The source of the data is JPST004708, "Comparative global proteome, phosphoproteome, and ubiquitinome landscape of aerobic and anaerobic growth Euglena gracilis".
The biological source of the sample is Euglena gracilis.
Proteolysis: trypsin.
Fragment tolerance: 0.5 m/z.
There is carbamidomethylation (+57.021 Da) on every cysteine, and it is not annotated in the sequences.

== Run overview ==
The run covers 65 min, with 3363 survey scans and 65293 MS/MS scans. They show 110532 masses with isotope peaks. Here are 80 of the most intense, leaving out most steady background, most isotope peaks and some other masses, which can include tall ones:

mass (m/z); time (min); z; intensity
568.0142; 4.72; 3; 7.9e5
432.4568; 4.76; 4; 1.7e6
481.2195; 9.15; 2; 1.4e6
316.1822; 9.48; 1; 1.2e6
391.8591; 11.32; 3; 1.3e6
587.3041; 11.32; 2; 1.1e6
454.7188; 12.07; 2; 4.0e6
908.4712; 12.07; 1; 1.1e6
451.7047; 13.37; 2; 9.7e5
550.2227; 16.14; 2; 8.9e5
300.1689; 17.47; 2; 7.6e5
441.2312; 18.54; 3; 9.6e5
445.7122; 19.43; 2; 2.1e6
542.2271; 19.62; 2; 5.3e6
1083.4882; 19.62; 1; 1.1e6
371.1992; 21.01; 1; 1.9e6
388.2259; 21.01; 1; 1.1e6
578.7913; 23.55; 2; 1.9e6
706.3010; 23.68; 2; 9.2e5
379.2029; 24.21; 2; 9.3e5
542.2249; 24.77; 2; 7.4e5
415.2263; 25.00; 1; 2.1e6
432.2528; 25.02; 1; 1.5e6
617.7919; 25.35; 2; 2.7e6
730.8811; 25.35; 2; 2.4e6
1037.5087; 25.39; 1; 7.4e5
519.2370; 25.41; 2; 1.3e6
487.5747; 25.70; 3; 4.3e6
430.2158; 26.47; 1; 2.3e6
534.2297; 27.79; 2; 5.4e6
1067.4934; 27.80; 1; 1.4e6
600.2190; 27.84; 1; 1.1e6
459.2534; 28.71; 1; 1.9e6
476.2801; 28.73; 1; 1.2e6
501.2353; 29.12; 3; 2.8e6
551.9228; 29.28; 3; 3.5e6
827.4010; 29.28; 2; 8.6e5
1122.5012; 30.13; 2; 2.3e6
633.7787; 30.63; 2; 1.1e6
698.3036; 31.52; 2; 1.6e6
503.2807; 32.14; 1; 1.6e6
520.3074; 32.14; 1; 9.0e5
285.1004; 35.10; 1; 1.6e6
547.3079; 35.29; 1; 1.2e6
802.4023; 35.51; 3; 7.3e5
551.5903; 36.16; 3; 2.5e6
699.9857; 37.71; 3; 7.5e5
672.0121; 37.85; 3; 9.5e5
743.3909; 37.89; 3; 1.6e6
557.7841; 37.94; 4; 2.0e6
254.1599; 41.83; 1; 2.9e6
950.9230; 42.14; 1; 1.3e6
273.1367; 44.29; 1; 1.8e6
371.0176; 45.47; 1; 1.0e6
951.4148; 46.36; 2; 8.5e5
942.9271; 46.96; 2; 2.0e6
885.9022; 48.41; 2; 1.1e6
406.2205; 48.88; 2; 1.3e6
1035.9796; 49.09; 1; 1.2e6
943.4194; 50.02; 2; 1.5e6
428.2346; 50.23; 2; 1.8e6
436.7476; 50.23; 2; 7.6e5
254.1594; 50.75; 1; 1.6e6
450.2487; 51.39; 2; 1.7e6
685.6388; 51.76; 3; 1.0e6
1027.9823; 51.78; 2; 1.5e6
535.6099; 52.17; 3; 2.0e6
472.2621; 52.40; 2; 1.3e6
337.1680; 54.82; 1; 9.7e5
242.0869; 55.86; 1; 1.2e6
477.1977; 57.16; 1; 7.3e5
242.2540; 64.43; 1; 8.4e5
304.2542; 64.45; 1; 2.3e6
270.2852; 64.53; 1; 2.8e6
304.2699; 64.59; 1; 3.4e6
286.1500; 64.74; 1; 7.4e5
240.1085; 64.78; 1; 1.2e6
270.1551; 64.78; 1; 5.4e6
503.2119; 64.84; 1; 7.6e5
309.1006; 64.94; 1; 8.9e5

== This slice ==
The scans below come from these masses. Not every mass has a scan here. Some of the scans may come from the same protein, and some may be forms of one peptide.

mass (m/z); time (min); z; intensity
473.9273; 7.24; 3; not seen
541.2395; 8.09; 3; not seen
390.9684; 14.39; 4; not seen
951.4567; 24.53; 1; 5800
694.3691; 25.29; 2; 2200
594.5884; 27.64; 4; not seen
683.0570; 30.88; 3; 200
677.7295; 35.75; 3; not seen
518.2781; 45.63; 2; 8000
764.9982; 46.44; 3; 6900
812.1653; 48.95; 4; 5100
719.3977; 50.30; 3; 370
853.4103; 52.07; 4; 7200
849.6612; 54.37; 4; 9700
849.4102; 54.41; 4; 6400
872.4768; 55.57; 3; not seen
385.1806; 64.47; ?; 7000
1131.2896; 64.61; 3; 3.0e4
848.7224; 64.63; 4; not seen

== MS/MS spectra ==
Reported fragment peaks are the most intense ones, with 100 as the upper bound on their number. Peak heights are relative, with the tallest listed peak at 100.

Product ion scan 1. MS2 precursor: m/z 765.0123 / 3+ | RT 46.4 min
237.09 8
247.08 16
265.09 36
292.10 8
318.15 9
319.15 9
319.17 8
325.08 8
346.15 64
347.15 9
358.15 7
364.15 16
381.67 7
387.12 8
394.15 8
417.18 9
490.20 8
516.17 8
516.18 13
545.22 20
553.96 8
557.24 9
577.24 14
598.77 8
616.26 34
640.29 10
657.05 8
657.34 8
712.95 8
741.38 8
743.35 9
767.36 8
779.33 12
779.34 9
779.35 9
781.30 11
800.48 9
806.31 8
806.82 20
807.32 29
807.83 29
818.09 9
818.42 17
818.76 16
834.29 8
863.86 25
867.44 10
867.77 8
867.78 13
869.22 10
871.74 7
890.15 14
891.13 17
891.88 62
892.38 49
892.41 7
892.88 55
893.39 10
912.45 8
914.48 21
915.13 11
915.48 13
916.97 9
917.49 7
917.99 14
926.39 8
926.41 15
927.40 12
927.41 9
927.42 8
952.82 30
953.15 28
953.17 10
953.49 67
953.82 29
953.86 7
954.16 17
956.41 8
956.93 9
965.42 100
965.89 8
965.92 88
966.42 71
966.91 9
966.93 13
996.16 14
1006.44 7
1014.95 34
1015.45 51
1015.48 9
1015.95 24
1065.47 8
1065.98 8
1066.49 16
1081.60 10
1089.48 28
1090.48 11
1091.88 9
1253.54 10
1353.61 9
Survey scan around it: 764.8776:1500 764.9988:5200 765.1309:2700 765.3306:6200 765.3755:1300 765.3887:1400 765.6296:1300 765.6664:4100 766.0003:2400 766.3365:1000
Assigned peaks:
237.09	a(2)
247.08	b(2)-18
265.09	b(2)
346.15	b(3)-18
364.15	b(3)
616.26	y(5)
779.33	y(6)
807.32	y(13)^2
863.86	y(14)^2
891.88	y(15)^2
926.41	y(7)
965.42	y(16)^2
1015.45	y(17)^2
1089.48	y(8)
1090.48	y(8) iso1
1353.61	y(10)
Top candidate: YTVFGLGDSTYYFYCHTAK, 99%
From: Pyruvate dehydrogenase [NADP(+)], mitochondrial (PNO, Q94IN5, Euglena gracilis)

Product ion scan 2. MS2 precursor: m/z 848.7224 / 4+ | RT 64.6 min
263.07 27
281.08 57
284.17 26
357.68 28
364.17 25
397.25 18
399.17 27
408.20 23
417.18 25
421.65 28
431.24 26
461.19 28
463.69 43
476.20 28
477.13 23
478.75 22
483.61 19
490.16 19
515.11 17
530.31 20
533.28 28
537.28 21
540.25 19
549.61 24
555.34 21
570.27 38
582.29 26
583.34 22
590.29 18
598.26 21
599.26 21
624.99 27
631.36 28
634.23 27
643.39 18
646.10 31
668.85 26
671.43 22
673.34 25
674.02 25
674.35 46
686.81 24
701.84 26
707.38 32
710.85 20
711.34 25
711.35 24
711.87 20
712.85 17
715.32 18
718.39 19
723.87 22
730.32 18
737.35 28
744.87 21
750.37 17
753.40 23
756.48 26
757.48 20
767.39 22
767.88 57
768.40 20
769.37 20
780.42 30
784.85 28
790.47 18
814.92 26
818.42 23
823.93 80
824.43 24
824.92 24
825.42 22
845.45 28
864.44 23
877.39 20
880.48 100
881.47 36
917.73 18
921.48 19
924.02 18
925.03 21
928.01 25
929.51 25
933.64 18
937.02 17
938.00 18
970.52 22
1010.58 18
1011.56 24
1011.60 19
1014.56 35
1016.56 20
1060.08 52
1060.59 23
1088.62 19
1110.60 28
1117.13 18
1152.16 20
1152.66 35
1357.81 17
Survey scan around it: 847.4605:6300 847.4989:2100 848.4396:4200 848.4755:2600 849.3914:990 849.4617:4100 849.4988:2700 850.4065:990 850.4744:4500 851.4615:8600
Assigned peaks:
540.25	b(5)-17
643.39	y(5)
710.85	b(12)^2
730.32	y(6)
767.88	b(13)^2
823.93	b(14)^2
877.39	y(7)
880.48	b(15)^2
937.02	b(16)^2
1010.58	b(17)^2
1014.56	b(9)
1060.08	b(18)^2
1152.66	b(20)^2
Top candidate: TVELNRTSLYWGLLLIFVLAVLFSSYIFN, 99%
From: Photosystem II reaction center protein L (psbL, P12228, Euglena gracilis)

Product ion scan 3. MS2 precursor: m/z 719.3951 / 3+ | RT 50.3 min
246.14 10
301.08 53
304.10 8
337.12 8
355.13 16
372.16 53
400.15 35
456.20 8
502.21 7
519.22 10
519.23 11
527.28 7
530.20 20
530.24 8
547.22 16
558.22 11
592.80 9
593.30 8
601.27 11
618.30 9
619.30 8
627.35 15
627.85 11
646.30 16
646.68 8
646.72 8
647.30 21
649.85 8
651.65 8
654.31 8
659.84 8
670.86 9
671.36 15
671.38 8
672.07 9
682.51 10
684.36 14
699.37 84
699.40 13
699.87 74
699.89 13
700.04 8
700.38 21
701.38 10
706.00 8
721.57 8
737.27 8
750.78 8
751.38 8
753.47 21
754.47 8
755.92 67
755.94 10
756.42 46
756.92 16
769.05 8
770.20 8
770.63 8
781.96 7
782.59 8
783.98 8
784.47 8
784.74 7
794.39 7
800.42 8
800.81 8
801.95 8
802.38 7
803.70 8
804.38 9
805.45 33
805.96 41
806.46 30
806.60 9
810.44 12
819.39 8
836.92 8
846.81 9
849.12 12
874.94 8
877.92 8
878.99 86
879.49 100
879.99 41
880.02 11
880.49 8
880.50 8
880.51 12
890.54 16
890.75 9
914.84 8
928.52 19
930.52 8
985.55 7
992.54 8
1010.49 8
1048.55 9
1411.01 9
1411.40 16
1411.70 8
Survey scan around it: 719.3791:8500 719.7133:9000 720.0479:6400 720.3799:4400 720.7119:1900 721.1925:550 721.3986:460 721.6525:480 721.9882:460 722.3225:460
Assigned peaks:
301.08	b(3)
372.16	a(4)
400.15	b(4)
519.23	a(5)
527.28	y(9)^2
530.20	b(5)-17
547.22	b(5)
618.30	a(6) or y(11)-18^2
627.35	y(11)^2
646.30	b(6)
671.36	y(12)^2
699.37	y(13)^2
750.78	b(14)^2
753.47	y(7)
754.47	y(7) iso1
755.92	y(14)^2
805.96	y(15)^2
879.49	y(16)^2
890.54	y(8)
928.52	y(17)^2
985.55	y(18)^2
Top candidate: ADNVFVIGSSIYHPLVSLPK, 99%
From: 40S ribosomal protein S4 (A0A7L5NVH6, Euglena gracilis)

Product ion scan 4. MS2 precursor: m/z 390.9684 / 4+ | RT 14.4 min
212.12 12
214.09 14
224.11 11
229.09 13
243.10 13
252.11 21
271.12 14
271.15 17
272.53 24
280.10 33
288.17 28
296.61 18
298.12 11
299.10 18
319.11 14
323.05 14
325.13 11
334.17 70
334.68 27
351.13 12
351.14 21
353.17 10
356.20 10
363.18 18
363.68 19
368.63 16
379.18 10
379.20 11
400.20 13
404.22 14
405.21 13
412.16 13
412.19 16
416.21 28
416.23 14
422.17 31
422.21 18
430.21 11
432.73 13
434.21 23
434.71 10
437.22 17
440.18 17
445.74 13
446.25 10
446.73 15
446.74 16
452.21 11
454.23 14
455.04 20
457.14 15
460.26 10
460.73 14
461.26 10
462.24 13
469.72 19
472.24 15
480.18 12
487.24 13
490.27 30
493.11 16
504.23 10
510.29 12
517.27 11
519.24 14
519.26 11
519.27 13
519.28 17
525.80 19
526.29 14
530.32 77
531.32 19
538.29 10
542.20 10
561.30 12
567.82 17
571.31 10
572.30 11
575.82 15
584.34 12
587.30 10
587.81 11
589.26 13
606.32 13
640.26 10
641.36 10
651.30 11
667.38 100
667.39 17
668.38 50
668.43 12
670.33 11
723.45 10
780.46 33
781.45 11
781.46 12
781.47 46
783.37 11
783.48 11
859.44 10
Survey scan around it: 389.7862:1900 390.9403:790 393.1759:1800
Assigned peaks:
280.10	b(3)-18
288.17	y(2)
298.12	b(3)
334.17	y(4)^2
351.13	b(4)-18 or y(8)^3
422.17	y(11)^3 or b(5)-18
440.18	b(5)
490.27	y(7)^2
525.80	y(8)^2
530.32	y(3)
531.32	y(3) iso1
561.30	y(9)^2
667.38	y(4)
780.46	y(5)
781.47	b(9)
Top candidate: EAPAAAAAQIHK[+114.0429]IR, 99%
From: 40S small subunit ribosomal protein uS10 (A0A7L5NSX9, Euglena gracilis)

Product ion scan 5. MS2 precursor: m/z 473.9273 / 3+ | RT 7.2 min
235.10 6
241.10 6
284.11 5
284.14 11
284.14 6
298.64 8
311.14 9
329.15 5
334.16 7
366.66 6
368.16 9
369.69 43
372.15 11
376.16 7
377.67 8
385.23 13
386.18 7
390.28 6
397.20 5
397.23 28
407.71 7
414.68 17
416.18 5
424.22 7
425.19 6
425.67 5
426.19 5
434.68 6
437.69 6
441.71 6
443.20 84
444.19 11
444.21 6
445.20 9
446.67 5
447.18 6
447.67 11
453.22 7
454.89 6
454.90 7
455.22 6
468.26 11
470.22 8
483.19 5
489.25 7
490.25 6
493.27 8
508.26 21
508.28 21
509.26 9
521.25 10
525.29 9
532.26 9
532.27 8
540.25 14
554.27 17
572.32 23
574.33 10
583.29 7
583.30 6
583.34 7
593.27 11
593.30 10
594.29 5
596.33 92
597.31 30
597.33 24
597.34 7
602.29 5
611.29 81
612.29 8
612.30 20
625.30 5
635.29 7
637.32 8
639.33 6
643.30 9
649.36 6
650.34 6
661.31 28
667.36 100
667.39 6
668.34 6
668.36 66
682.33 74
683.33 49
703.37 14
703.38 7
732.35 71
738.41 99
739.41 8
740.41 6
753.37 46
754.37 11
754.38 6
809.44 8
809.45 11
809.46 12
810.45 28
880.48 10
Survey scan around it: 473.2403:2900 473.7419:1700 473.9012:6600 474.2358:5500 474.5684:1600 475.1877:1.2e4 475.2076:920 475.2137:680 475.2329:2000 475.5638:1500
Assigned peaks:
284.14	y(2)
334.16	y(6)^2
368.16	b(7)-18^2
369.69	y(7)^2
372.15	b(2)
397.23	y(3)
443.20	b(3)
444.19	b(3) iso1
489.25	y(10)^2
508.28	y(4)-17
509.26	y(4)-17 iso1
525.29	y(4)
540.25	b(4)
593.27	b(5)-18
596.33	y(5)
597.31	y(5) iso1
611.29	b(5)
612.29	b(5) iso1
637.32	b(12)^2
667.36	y(6)
682.33	b(6)
738.41	y(7)
739.41	y(7) iso1
753.37	b(7)
754.37	b(7) iso1
809.46	y(8)
880.48	y(9)
Top candidate: K[+114.0429]EAPAAAAAQIHK, 99%
From: 40S small subunit ribosomal protein uS10 (A0A7L5NSX9, Euglena gracilis)

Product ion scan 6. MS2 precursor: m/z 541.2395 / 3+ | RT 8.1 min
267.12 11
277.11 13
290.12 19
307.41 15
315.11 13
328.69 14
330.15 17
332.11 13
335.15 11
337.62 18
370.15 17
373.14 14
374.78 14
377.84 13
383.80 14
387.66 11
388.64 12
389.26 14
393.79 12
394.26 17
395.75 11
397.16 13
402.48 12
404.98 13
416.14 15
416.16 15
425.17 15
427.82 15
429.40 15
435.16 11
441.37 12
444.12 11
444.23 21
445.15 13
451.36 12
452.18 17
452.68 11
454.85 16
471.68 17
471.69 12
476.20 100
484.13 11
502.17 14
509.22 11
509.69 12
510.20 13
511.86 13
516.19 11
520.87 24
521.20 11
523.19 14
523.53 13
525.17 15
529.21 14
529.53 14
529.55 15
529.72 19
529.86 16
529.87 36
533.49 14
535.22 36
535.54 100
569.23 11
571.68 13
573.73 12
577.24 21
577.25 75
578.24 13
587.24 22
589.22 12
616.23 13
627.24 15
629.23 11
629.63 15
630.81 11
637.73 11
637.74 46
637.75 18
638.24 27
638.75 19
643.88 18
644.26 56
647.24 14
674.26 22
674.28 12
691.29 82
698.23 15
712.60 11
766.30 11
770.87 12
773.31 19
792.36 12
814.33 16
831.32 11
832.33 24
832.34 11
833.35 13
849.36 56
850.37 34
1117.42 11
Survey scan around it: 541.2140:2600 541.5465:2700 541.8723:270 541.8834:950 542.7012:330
Assigned peaks:
290.12	y(2)
330.15	b(2)
425.17	y(7)^2
476.20	y(3)
523.19	b(9)^2
535.54	precursor-18^3
569.23	b(4)-18
573.73	b(10)^2
577.25	y(4)
578.24	y(4) iso1
587.24	b(4)
627.24	b(5)-17
637.74	y(11)-18^2
644.26	b(5)
674.26	y(5)-17
691.29	y(5)
773.31	b(6)
792.36	y(6)
849.36	y(7)
850.37	y(7) iso1
Top candidate: K[+114.0429]SPCGEGTNTWDR, 99%
From: 40S small subunit ribosomal protein uS10 (A0A7L5NSX9, Euglena gracilis)

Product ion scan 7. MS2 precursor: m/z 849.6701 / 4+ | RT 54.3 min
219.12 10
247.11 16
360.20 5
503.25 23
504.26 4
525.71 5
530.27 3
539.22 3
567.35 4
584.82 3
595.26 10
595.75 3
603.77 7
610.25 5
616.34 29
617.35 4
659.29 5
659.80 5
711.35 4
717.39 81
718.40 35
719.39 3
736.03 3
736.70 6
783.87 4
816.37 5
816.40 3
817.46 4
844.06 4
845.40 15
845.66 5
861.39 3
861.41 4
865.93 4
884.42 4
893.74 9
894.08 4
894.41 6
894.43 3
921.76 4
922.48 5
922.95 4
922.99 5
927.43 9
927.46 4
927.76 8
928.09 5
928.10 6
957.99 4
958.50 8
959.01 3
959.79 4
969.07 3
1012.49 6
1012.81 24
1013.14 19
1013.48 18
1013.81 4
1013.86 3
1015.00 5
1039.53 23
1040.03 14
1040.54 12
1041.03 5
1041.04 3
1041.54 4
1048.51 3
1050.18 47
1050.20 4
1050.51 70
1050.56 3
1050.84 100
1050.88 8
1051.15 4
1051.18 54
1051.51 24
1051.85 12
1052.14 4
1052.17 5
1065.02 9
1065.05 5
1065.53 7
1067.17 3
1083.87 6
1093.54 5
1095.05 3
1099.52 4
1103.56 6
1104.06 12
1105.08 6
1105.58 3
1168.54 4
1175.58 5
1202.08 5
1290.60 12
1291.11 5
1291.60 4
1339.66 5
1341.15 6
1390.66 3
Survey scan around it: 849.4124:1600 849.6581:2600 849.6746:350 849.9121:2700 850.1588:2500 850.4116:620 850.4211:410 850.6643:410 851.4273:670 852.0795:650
Assigned peaks:
219.12	a(2)
247.11	b(2)
360.20	b(3)
503.25	y(4)
504.26	y(4) iso1
595.26	b(11)^2
616.34	y(5)
617.35	y(5) iso1
717.39	y(6)
718.40	y(6) iso1
816.37	y(7)
845.40	precursor-18^4
865.93	y(15)^2
893.74	b(24)^3
922.48	y(16)^2
927.76	b(25)^3
957.99	y(17)^2
1012.81	y(27)^3
1015.00	b(18)^2
1039.53	y(18)^2
1050.84	y(28)^3
1065.53	b(19)^2
1104.06	y(19)^2
1175.58	b(21)^2
1290.60	b(23)^2 or a(12)
1390.66	b(25)^2
Top candidate: FVLSSGHGCMLQ[+0.9840]YALLHLTGYDDVTLDQLK, 55%; or FVLSSGHGCMLQYALLHLTGYDDVTLDQLK as its M+1 isotope, 10%
Either deamidation, or the instrument picked a heavier isotope.
From: transketolase (A6YAZ5, Euglena gracilis), if the peptide is right

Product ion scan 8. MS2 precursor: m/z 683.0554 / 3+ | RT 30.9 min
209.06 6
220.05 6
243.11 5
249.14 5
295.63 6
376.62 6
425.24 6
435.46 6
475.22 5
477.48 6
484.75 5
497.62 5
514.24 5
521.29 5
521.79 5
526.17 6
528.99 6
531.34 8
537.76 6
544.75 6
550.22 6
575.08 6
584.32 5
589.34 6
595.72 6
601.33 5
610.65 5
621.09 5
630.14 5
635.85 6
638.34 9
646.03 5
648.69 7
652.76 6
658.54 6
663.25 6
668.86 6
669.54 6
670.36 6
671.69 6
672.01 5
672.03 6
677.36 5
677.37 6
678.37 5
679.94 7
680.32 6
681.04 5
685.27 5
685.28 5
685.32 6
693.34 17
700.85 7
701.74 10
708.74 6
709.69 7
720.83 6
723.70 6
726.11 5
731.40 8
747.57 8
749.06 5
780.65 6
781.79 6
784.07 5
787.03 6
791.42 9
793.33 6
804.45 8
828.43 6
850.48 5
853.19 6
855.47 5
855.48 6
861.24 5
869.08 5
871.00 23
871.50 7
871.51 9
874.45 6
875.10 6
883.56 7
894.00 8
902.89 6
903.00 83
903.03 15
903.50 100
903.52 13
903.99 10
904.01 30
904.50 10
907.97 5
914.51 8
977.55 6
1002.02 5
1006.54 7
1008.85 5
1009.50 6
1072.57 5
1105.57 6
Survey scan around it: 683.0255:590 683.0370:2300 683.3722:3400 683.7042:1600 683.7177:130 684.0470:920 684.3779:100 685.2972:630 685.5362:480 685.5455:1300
Assigned peaks:
243.11	b(2)
693.34	y(7)
747.57	y(14)^2
804.45	y(15)^2
903.50	y(17)^2
1006.54	y(10)
Top candidate: NKPTLIM[+15.9949]VKTVIGYGAPTK, 85%
From: transketolase (A6YAZ5, Euglena gracilis)

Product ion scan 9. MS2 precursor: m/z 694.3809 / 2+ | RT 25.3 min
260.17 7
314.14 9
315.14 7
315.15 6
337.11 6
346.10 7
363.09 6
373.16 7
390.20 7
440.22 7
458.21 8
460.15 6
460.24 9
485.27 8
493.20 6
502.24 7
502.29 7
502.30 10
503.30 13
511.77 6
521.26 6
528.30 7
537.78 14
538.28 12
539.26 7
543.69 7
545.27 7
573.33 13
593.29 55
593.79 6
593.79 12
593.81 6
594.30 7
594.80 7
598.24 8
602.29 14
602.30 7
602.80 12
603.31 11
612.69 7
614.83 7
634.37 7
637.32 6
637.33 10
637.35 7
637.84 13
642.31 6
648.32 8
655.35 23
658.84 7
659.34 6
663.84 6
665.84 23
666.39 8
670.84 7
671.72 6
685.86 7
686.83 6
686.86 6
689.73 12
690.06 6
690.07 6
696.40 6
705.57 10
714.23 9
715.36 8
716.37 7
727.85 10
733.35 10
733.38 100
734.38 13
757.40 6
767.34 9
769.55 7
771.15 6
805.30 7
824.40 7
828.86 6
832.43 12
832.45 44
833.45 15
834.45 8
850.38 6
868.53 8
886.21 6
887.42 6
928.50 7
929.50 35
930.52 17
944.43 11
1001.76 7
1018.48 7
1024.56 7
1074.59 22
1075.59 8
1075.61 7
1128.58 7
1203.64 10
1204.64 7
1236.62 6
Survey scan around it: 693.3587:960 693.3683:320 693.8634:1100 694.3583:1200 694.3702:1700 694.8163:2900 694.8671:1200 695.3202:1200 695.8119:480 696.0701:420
Assigned peaks:
260.17	y(2)
314.14	b(3)
373.16	y(3)
485.27	y(4)-17
502.30	y(4)
528.30	a(4)
537.78	y(8)^2
538.28	b(4)-18
573.33	y(5)
593.29	y(9)-18^2
602.29	y(9)^2
637.33	b(5)-18
655.35	b(5)
733.38	y(6)
734.38	y(6) iso1
832.45	y(7)
833.45	y(7) iso1
1074.59	y(8)
1075.59	y(8) iso1
1128.58	b(9)
1203.64	y(9)
1204.64	y(9) iso1
Top candidate: ALEK[+114.0429]VCAELIK, 99%
From: 40S small subunit ribosomal protein uS10 (A0A7L5NSX9, Euglena gracilis)

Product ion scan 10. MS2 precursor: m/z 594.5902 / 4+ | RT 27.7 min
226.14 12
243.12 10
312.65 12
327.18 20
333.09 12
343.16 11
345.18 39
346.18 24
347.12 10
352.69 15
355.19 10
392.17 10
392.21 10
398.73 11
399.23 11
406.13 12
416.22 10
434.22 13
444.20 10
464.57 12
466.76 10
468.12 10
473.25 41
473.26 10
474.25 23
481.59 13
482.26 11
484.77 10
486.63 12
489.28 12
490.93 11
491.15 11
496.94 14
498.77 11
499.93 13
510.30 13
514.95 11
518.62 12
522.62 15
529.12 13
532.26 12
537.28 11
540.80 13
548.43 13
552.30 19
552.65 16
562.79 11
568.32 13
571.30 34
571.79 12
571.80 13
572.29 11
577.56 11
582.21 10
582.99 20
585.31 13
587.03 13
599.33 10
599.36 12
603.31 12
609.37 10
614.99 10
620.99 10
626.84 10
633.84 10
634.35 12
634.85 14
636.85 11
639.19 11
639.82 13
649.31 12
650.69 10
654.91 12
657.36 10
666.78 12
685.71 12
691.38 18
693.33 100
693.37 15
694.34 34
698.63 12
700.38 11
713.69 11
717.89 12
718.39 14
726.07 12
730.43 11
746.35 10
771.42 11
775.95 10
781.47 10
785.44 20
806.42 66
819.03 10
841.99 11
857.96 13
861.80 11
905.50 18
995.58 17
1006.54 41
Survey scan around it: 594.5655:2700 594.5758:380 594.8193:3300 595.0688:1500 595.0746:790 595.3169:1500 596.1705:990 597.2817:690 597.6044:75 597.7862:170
Compared with scan 8, the neutral mass is about 328.19 Da heavier. Shared peaks include scan 8's y(7) and y(10). Shifted by that mass: scan 8's b(2) to 571.30 (b(5) here).
Assigned peaks:
327.18	y(3)-18
345.18	y(3)
399.23	y(4)-17
416.22	y(4)
473.25	y(5)
571.30	b(5)
693.33	y(7)
785.44	b(14)^2
806.42	y(8)
841.99	b(15)^2
905.50	y(9)
995.58	b(9)
1006.54	y(10)
Top candidate: AEKNKPTLIM[+15.9949]VKTVIGYGAPTK, 99%
From: transketolase (A6YAZ5, Euglena gracilis)

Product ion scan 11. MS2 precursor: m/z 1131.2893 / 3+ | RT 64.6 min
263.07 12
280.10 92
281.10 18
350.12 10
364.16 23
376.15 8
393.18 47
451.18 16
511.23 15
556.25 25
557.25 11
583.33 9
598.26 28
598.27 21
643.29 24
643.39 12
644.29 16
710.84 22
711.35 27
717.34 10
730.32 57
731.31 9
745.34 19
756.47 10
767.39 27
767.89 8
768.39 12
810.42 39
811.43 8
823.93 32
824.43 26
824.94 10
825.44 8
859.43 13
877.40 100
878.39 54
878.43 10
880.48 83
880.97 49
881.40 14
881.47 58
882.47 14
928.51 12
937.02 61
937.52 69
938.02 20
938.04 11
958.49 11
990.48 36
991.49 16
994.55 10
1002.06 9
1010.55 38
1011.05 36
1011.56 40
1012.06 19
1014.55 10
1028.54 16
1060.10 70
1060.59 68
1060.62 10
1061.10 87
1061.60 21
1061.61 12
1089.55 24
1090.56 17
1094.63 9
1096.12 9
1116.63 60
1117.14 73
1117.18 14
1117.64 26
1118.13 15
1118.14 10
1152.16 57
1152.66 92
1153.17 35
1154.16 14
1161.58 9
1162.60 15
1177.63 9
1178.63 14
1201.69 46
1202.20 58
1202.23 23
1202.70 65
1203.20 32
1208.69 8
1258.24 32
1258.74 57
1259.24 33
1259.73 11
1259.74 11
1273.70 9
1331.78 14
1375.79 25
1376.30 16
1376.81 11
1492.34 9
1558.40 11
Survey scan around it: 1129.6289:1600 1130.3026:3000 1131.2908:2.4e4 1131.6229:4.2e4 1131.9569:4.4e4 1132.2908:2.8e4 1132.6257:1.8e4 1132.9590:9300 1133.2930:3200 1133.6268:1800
The same neutral mass as scan 2, in a different charge state and at about the same time. Recurring here: scan 2's b(13)^2, b(14)^2, b(15)^2, b(17)^2, b(18)^2, y(5), y(6) and y(7).
Assigned peaks:
263.07	y(2)-17
280.10	y(2)
376.15	y(3)-17
393.18	y(3)
451.18	b(8)^2
556.25	y(4)
643.29	y(5)
710.84	b(12)^2
730.32	y(6)
731.31	y(6) iso1
767.39	b(13)^2
823.93	b(14)^2
859.43	y(7)-18
877.40	y(7)
878.39	y(7) iso1
880.48	b(15)^2
937.52	b(16)^2
990.48	y(8)
991.49	y(8) iso1
1010.55	b(17)^2
1014.55	b(9)
1060.10	b(18)^2
1089.55	y(9)
1090.56	y(9) iso1
1117.14	b(19)^2
1152.16	b(20)^2
1177.63	b(10)
1201.69	b(21)^2
1258.74	b(22)^2
1273.70	y(11)
1331.78	b(23)^2
Top candidate: TVELNRTSLYWGLLLIFVLAVLFSSYIFN, 99%
From: Photosystem II reaction center protein L (psbL, P12228, Euglena gracilis)

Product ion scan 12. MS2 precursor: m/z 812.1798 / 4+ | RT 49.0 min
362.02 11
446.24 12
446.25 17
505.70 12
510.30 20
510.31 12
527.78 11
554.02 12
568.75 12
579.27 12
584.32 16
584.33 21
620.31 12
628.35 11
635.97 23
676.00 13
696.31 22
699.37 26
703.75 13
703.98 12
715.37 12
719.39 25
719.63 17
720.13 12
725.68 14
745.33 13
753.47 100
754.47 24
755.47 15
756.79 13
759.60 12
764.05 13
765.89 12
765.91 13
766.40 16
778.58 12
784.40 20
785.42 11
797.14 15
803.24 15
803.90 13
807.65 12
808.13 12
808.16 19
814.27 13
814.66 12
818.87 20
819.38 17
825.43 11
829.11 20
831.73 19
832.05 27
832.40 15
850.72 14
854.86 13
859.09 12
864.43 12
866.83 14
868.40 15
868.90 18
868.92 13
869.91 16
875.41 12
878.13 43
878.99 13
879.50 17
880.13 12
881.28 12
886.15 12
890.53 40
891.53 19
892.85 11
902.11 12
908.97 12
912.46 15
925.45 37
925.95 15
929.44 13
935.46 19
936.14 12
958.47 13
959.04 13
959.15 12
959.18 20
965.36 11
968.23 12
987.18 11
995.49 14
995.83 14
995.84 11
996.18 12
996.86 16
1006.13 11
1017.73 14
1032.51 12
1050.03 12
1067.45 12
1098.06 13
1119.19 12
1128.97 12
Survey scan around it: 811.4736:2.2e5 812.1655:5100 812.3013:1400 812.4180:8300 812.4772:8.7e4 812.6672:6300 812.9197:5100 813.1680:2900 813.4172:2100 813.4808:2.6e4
Assigned peaks:
753.47	y(7)
754.47	y(7) iso1
818.87	b(15)^2
868.40	b(16)^2
878.13	y(24)^3
890.53	y(8)
891.53	y(8) iso1
925.45	b(17)^2
Top candidate: DAADNKFATRADNVFVIGSSIYHPLVSLPK, 99%
From: 40S ribosomal protein S4 (A0A7L5NVH6, Euglena gracilis)

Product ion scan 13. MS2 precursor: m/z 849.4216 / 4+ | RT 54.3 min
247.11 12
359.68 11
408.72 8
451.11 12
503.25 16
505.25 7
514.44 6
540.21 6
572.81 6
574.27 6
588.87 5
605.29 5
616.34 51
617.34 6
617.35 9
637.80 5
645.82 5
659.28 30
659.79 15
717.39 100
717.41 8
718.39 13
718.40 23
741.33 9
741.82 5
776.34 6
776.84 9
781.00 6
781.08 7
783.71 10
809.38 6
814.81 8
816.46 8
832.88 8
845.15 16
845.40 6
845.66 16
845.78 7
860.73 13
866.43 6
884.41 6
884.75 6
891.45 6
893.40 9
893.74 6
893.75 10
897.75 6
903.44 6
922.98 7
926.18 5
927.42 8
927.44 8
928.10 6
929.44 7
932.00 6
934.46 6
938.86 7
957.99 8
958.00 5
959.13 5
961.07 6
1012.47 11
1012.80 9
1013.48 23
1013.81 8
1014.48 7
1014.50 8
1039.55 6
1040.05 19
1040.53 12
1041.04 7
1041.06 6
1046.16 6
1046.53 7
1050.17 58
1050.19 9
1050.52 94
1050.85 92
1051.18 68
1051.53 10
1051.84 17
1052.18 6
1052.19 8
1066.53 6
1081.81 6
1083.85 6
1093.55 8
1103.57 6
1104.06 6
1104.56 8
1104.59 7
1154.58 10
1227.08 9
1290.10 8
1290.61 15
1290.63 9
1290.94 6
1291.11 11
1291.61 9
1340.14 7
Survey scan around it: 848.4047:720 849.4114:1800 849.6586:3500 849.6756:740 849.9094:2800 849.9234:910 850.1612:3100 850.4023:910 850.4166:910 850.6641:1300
Assigned peaks:
247.11	b(2)
503.25	y(4)
616.34	y(5)
617.34	y(5) iso1
659.28	b(12)^2
717.39	y(6)
741.33	b(13)^2 or y(13)^2
816.46	y(7)
832.88	b(15)^2
845.15	precursor-18^4
860.73	b(23)^3
893.75	b(24)^3
927.42	b(9)-18 or b(25)^3
957.99	b(17)^2 or y(17)^2
1012.47	y(27)^3
1039.55	y(18)^2
1046.53	y(9)
1050.52	y(28)^3
1093.55	b(20)^2
1103.57	y(19)^2
1290.10	b(23)^2
Top candidate: FVLSSGHGCMLQYALLHLTGYDDVTLDQLK, 99%
From: transketolase (A6YAZ5, Euglena gracilis)

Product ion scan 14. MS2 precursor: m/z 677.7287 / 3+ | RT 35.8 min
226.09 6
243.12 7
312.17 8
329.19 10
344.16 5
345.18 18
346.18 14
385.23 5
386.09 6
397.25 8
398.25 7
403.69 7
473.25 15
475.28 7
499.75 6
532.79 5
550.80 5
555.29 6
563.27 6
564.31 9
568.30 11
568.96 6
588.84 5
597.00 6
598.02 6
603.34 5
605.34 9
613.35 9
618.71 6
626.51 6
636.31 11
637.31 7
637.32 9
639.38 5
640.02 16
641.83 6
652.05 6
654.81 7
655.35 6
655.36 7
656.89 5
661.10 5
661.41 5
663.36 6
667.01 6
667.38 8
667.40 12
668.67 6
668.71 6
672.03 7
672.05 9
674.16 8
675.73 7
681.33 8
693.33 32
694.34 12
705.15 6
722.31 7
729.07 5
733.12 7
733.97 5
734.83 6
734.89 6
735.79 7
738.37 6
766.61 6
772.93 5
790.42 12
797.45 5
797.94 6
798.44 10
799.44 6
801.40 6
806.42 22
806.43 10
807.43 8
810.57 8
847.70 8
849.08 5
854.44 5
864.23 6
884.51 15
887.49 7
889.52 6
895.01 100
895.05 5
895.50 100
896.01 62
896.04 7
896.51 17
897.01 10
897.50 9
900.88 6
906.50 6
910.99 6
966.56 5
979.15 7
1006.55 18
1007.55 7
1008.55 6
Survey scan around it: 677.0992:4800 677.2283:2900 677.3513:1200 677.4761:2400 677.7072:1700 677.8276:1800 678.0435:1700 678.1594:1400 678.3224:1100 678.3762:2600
Against scan 8, the neutral mass is about 15.98 Da lighter. Shared peaks include that scan's b(2), y(7) and y(10). Moved by the same mass, divided by the ion's charge: scan 8's y(17)^2 to 895.50.
Assigned peaks:
226.09	b(2)-17
243.12	b(2)
312.17	a(3)
345.18	y(3)
473.25	y(5)
564.31	b(10)^2
568.30	y(11)^2
613.35	b(11)^2
636.31	y(6)
640.02	y(18)^3
667.40	b(6)
672.05	precursor-18^3
693.33	y(7)
694.34	y(7) iso1
798.44	b(7)
806.42	y(8)
895.50	y(17)^2
1006.55	y(10)
Top candidate: NKPTLIMVKTVIGYGAPTK, 99%
From: transketolase (A6YAZ5, Euglena gracilis)

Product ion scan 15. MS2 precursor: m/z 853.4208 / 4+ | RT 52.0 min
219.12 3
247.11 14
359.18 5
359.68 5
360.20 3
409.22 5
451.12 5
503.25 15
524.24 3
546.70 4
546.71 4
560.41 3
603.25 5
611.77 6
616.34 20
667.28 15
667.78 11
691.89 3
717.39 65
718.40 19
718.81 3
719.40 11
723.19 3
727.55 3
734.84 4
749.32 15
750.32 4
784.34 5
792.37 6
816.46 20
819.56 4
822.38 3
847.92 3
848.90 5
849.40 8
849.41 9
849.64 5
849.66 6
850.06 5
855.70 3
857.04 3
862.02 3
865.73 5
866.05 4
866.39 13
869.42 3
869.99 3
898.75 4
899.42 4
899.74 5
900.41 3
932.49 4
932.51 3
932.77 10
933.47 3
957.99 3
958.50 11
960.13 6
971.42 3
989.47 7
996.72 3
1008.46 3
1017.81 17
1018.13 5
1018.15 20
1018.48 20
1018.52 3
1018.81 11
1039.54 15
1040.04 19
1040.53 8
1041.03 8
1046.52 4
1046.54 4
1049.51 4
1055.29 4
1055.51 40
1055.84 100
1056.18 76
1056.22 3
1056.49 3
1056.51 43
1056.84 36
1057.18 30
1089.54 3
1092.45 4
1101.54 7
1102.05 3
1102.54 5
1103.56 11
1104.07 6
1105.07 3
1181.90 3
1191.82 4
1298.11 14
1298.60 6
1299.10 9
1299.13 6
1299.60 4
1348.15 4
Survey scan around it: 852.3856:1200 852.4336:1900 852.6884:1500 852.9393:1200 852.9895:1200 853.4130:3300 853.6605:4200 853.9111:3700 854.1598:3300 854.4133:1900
Compared with scan 13, the neutral mass is about 16.00 Da heavier. Shared peaks include that scan's b(2), y(4), y(5), y(6), y(7), y(9), y(18)^2 and y(19)^2. Shifted by that mass, divided by the ion's charge: that scan's b(12)^2 to 667.28, b(20)^2 to 1101.54, b(23)^2 to 1298.11, y(27)^3 to 1018.15, y(28)^3 to 1055.84.
Assigned peaks:
219.12	a(2)
247.11	b(2)
503.25	y(4)
616.34	y(5)
667.28	b(12)^2
717.39	y(6)
718.40	y(6) iso1
749.32	b(13)^2
816.46	y(7)
866.39	y(15)^2
932.77	b(25)^3
958.50	y(17)^2
1018.15	y(27)^3
1040.04	y(18)^2
1046.52	y(9)
1055.84	y(28)^3
1092.45	b(10)
1101.54	b(20)^2
1103.56	y(19)^2
1298.11	b(23)^2
Top candidate: FVLSSGHGCM[+15.9949]LQYALLHLTGYDDVTLDQLK, 99%
From: transketolase (A6YAZ5, Euglena gracilis)

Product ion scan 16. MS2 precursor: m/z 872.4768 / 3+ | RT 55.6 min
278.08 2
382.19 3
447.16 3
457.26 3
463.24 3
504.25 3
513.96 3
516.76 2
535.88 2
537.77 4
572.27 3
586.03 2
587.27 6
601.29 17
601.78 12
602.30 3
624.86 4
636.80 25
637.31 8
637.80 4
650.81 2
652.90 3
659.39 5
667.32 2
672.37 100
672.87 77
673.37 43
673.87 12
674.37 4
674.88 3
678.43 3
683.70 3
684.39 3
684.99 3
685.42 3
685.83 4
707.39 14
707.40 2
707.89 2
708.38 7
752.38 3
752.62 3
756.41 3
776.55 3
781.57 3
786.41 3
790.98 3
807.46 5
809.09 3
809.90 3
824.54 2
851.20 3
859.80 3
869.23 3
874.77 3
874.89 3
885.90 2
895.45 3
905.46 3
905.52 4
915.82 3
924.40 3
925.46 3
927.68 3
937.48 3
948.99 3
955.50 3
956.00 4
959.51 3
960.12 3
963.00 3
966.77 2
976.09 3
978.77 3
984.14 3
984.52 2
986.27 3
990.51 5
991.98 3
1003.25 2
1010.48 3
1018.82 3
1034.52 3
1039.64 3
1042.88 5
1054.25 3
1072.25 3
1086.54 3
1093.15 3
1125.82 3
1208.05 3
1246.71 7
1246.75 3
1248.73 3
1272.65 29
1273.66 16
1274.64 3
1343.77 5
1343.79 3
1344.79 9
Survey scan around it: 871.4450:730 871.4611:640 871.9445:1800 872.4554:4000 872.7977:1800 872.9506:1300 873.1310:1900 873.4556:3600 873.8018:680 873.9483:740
Assigned peaks:
601.29	b(11)^2
636.80	b(12)^2
672.37	y(13)^2
707.39	y(7)
707.89	y(14)^2
1246.71	y(12)
1272.65	b(12)
1273.66	b(12) iso1
1343.77	y(13)
Top candidate: KEVVEAVSVMEAPPMIVVGLVGYAK, 90%
From: 60S large subunit ribosomal protein uL3 (A0A7L5NVJ1, Euglena gracilis)

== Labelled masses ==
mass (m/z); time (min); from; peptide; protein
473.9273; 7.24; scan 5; K[+114.0429]EAPAAAAAQIHK; 40S small subunit ribosomal protein uS10 (A0A7L5NSX9)
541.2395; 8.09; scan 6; K[+114.0429]SPCGEGTNTWDR; 40S small subunit ribosomal protein uS10 (A0A7L5NSX9)
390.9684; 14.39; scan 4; EAPAAAAAQIHK[+114.0429]IR; 40S small subunit ribosomal protein uS10 (A0A7L5NSX9)
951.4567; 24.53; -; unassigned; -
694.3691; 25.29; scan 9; ALEK[+114.0429]VCAELIK; 40S small subunit ribosomal protein uS10 (A0A7L5NSX9)
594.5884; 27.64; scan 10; AEKNKPTLIM[+15.9949]VKTVIGYGAPTK; transketolase (A6YAZ5)
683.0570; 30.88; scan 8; NKPTLIM[+15.9949]VKTVIGYGAPTK; transketolase (A6YAZ5)
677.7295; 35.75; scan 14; NKPTLIMVKTVIGYGAPTK; transketolase (A6YAZ5)
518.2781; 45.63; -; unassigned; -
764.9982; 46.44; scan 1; YTVFGLGDSTYYFYCHTAK; PNO
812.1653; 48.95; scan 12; DAADNKFATRADNVFVIGSSIYHPLVSLPK; 40S ribosomal protein S4 (A0A7L5NVH6)
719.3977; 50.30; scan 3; ADNVFVIGSSIYHPLVSLPK; 40S ribosomal protein S4 (A0A7L5NVH6)
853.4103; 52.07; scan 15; FVLSSGHGCM[+15.9949]LQYALLHLTGYDDVTLDQLK; transketolase (A6YAZ5)
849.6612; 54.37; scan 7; FVLSSGHGCMLQ[+0.9840]YALLHLTGYDDVTLDQLK (uncertain); transketolase (A6YAZ5), if the peptide is right
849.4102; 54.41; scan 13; FVLSSGHGCMLQYALLHLTGYDDVTLDQLK; transketolase (A6YAZ5)
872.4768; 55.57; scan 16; KEVVEAVSVMEAPPMIVVGLVGYAK; 60S large subunit ribosomal protein uL3 (A0A7L5NVJ1)
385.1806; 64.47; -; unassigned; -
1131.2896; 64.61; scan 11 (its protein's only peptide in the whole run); TVELNRTSLYWGLLLIFVLAVLFSSYIFN; psbL (rests on one peptide)
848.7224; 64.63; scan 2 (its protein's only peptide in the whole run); TVELNRTSLYWGLLLIFVLAVLFSSYIFN; psbL (rests on one peptide)

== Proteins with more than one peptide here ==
- Scans 3 and 12: 2 peptides of 40S ribosomal protein S4 (A0A7L5NVH6, Euglena gracilis). These scans cover residues 212-241 of its 271 residues.
- Scans 4, 5, 6 and 9: 4 peptides of 40S small subunit ribosomal protein uS10 (A0A7L5NSX9, Euglena gracilis). These scans cover residues 9-23, 33-43 and 69-81 of its 121 residues.
- Scans 8, 10, 13, 14 and 15: 3 peptides of transketolase (A6YAZ5, Euglena gracilis). These scans cover residues 219-248 and 394-415 of its 831 residues. Scan 7 may belong here too.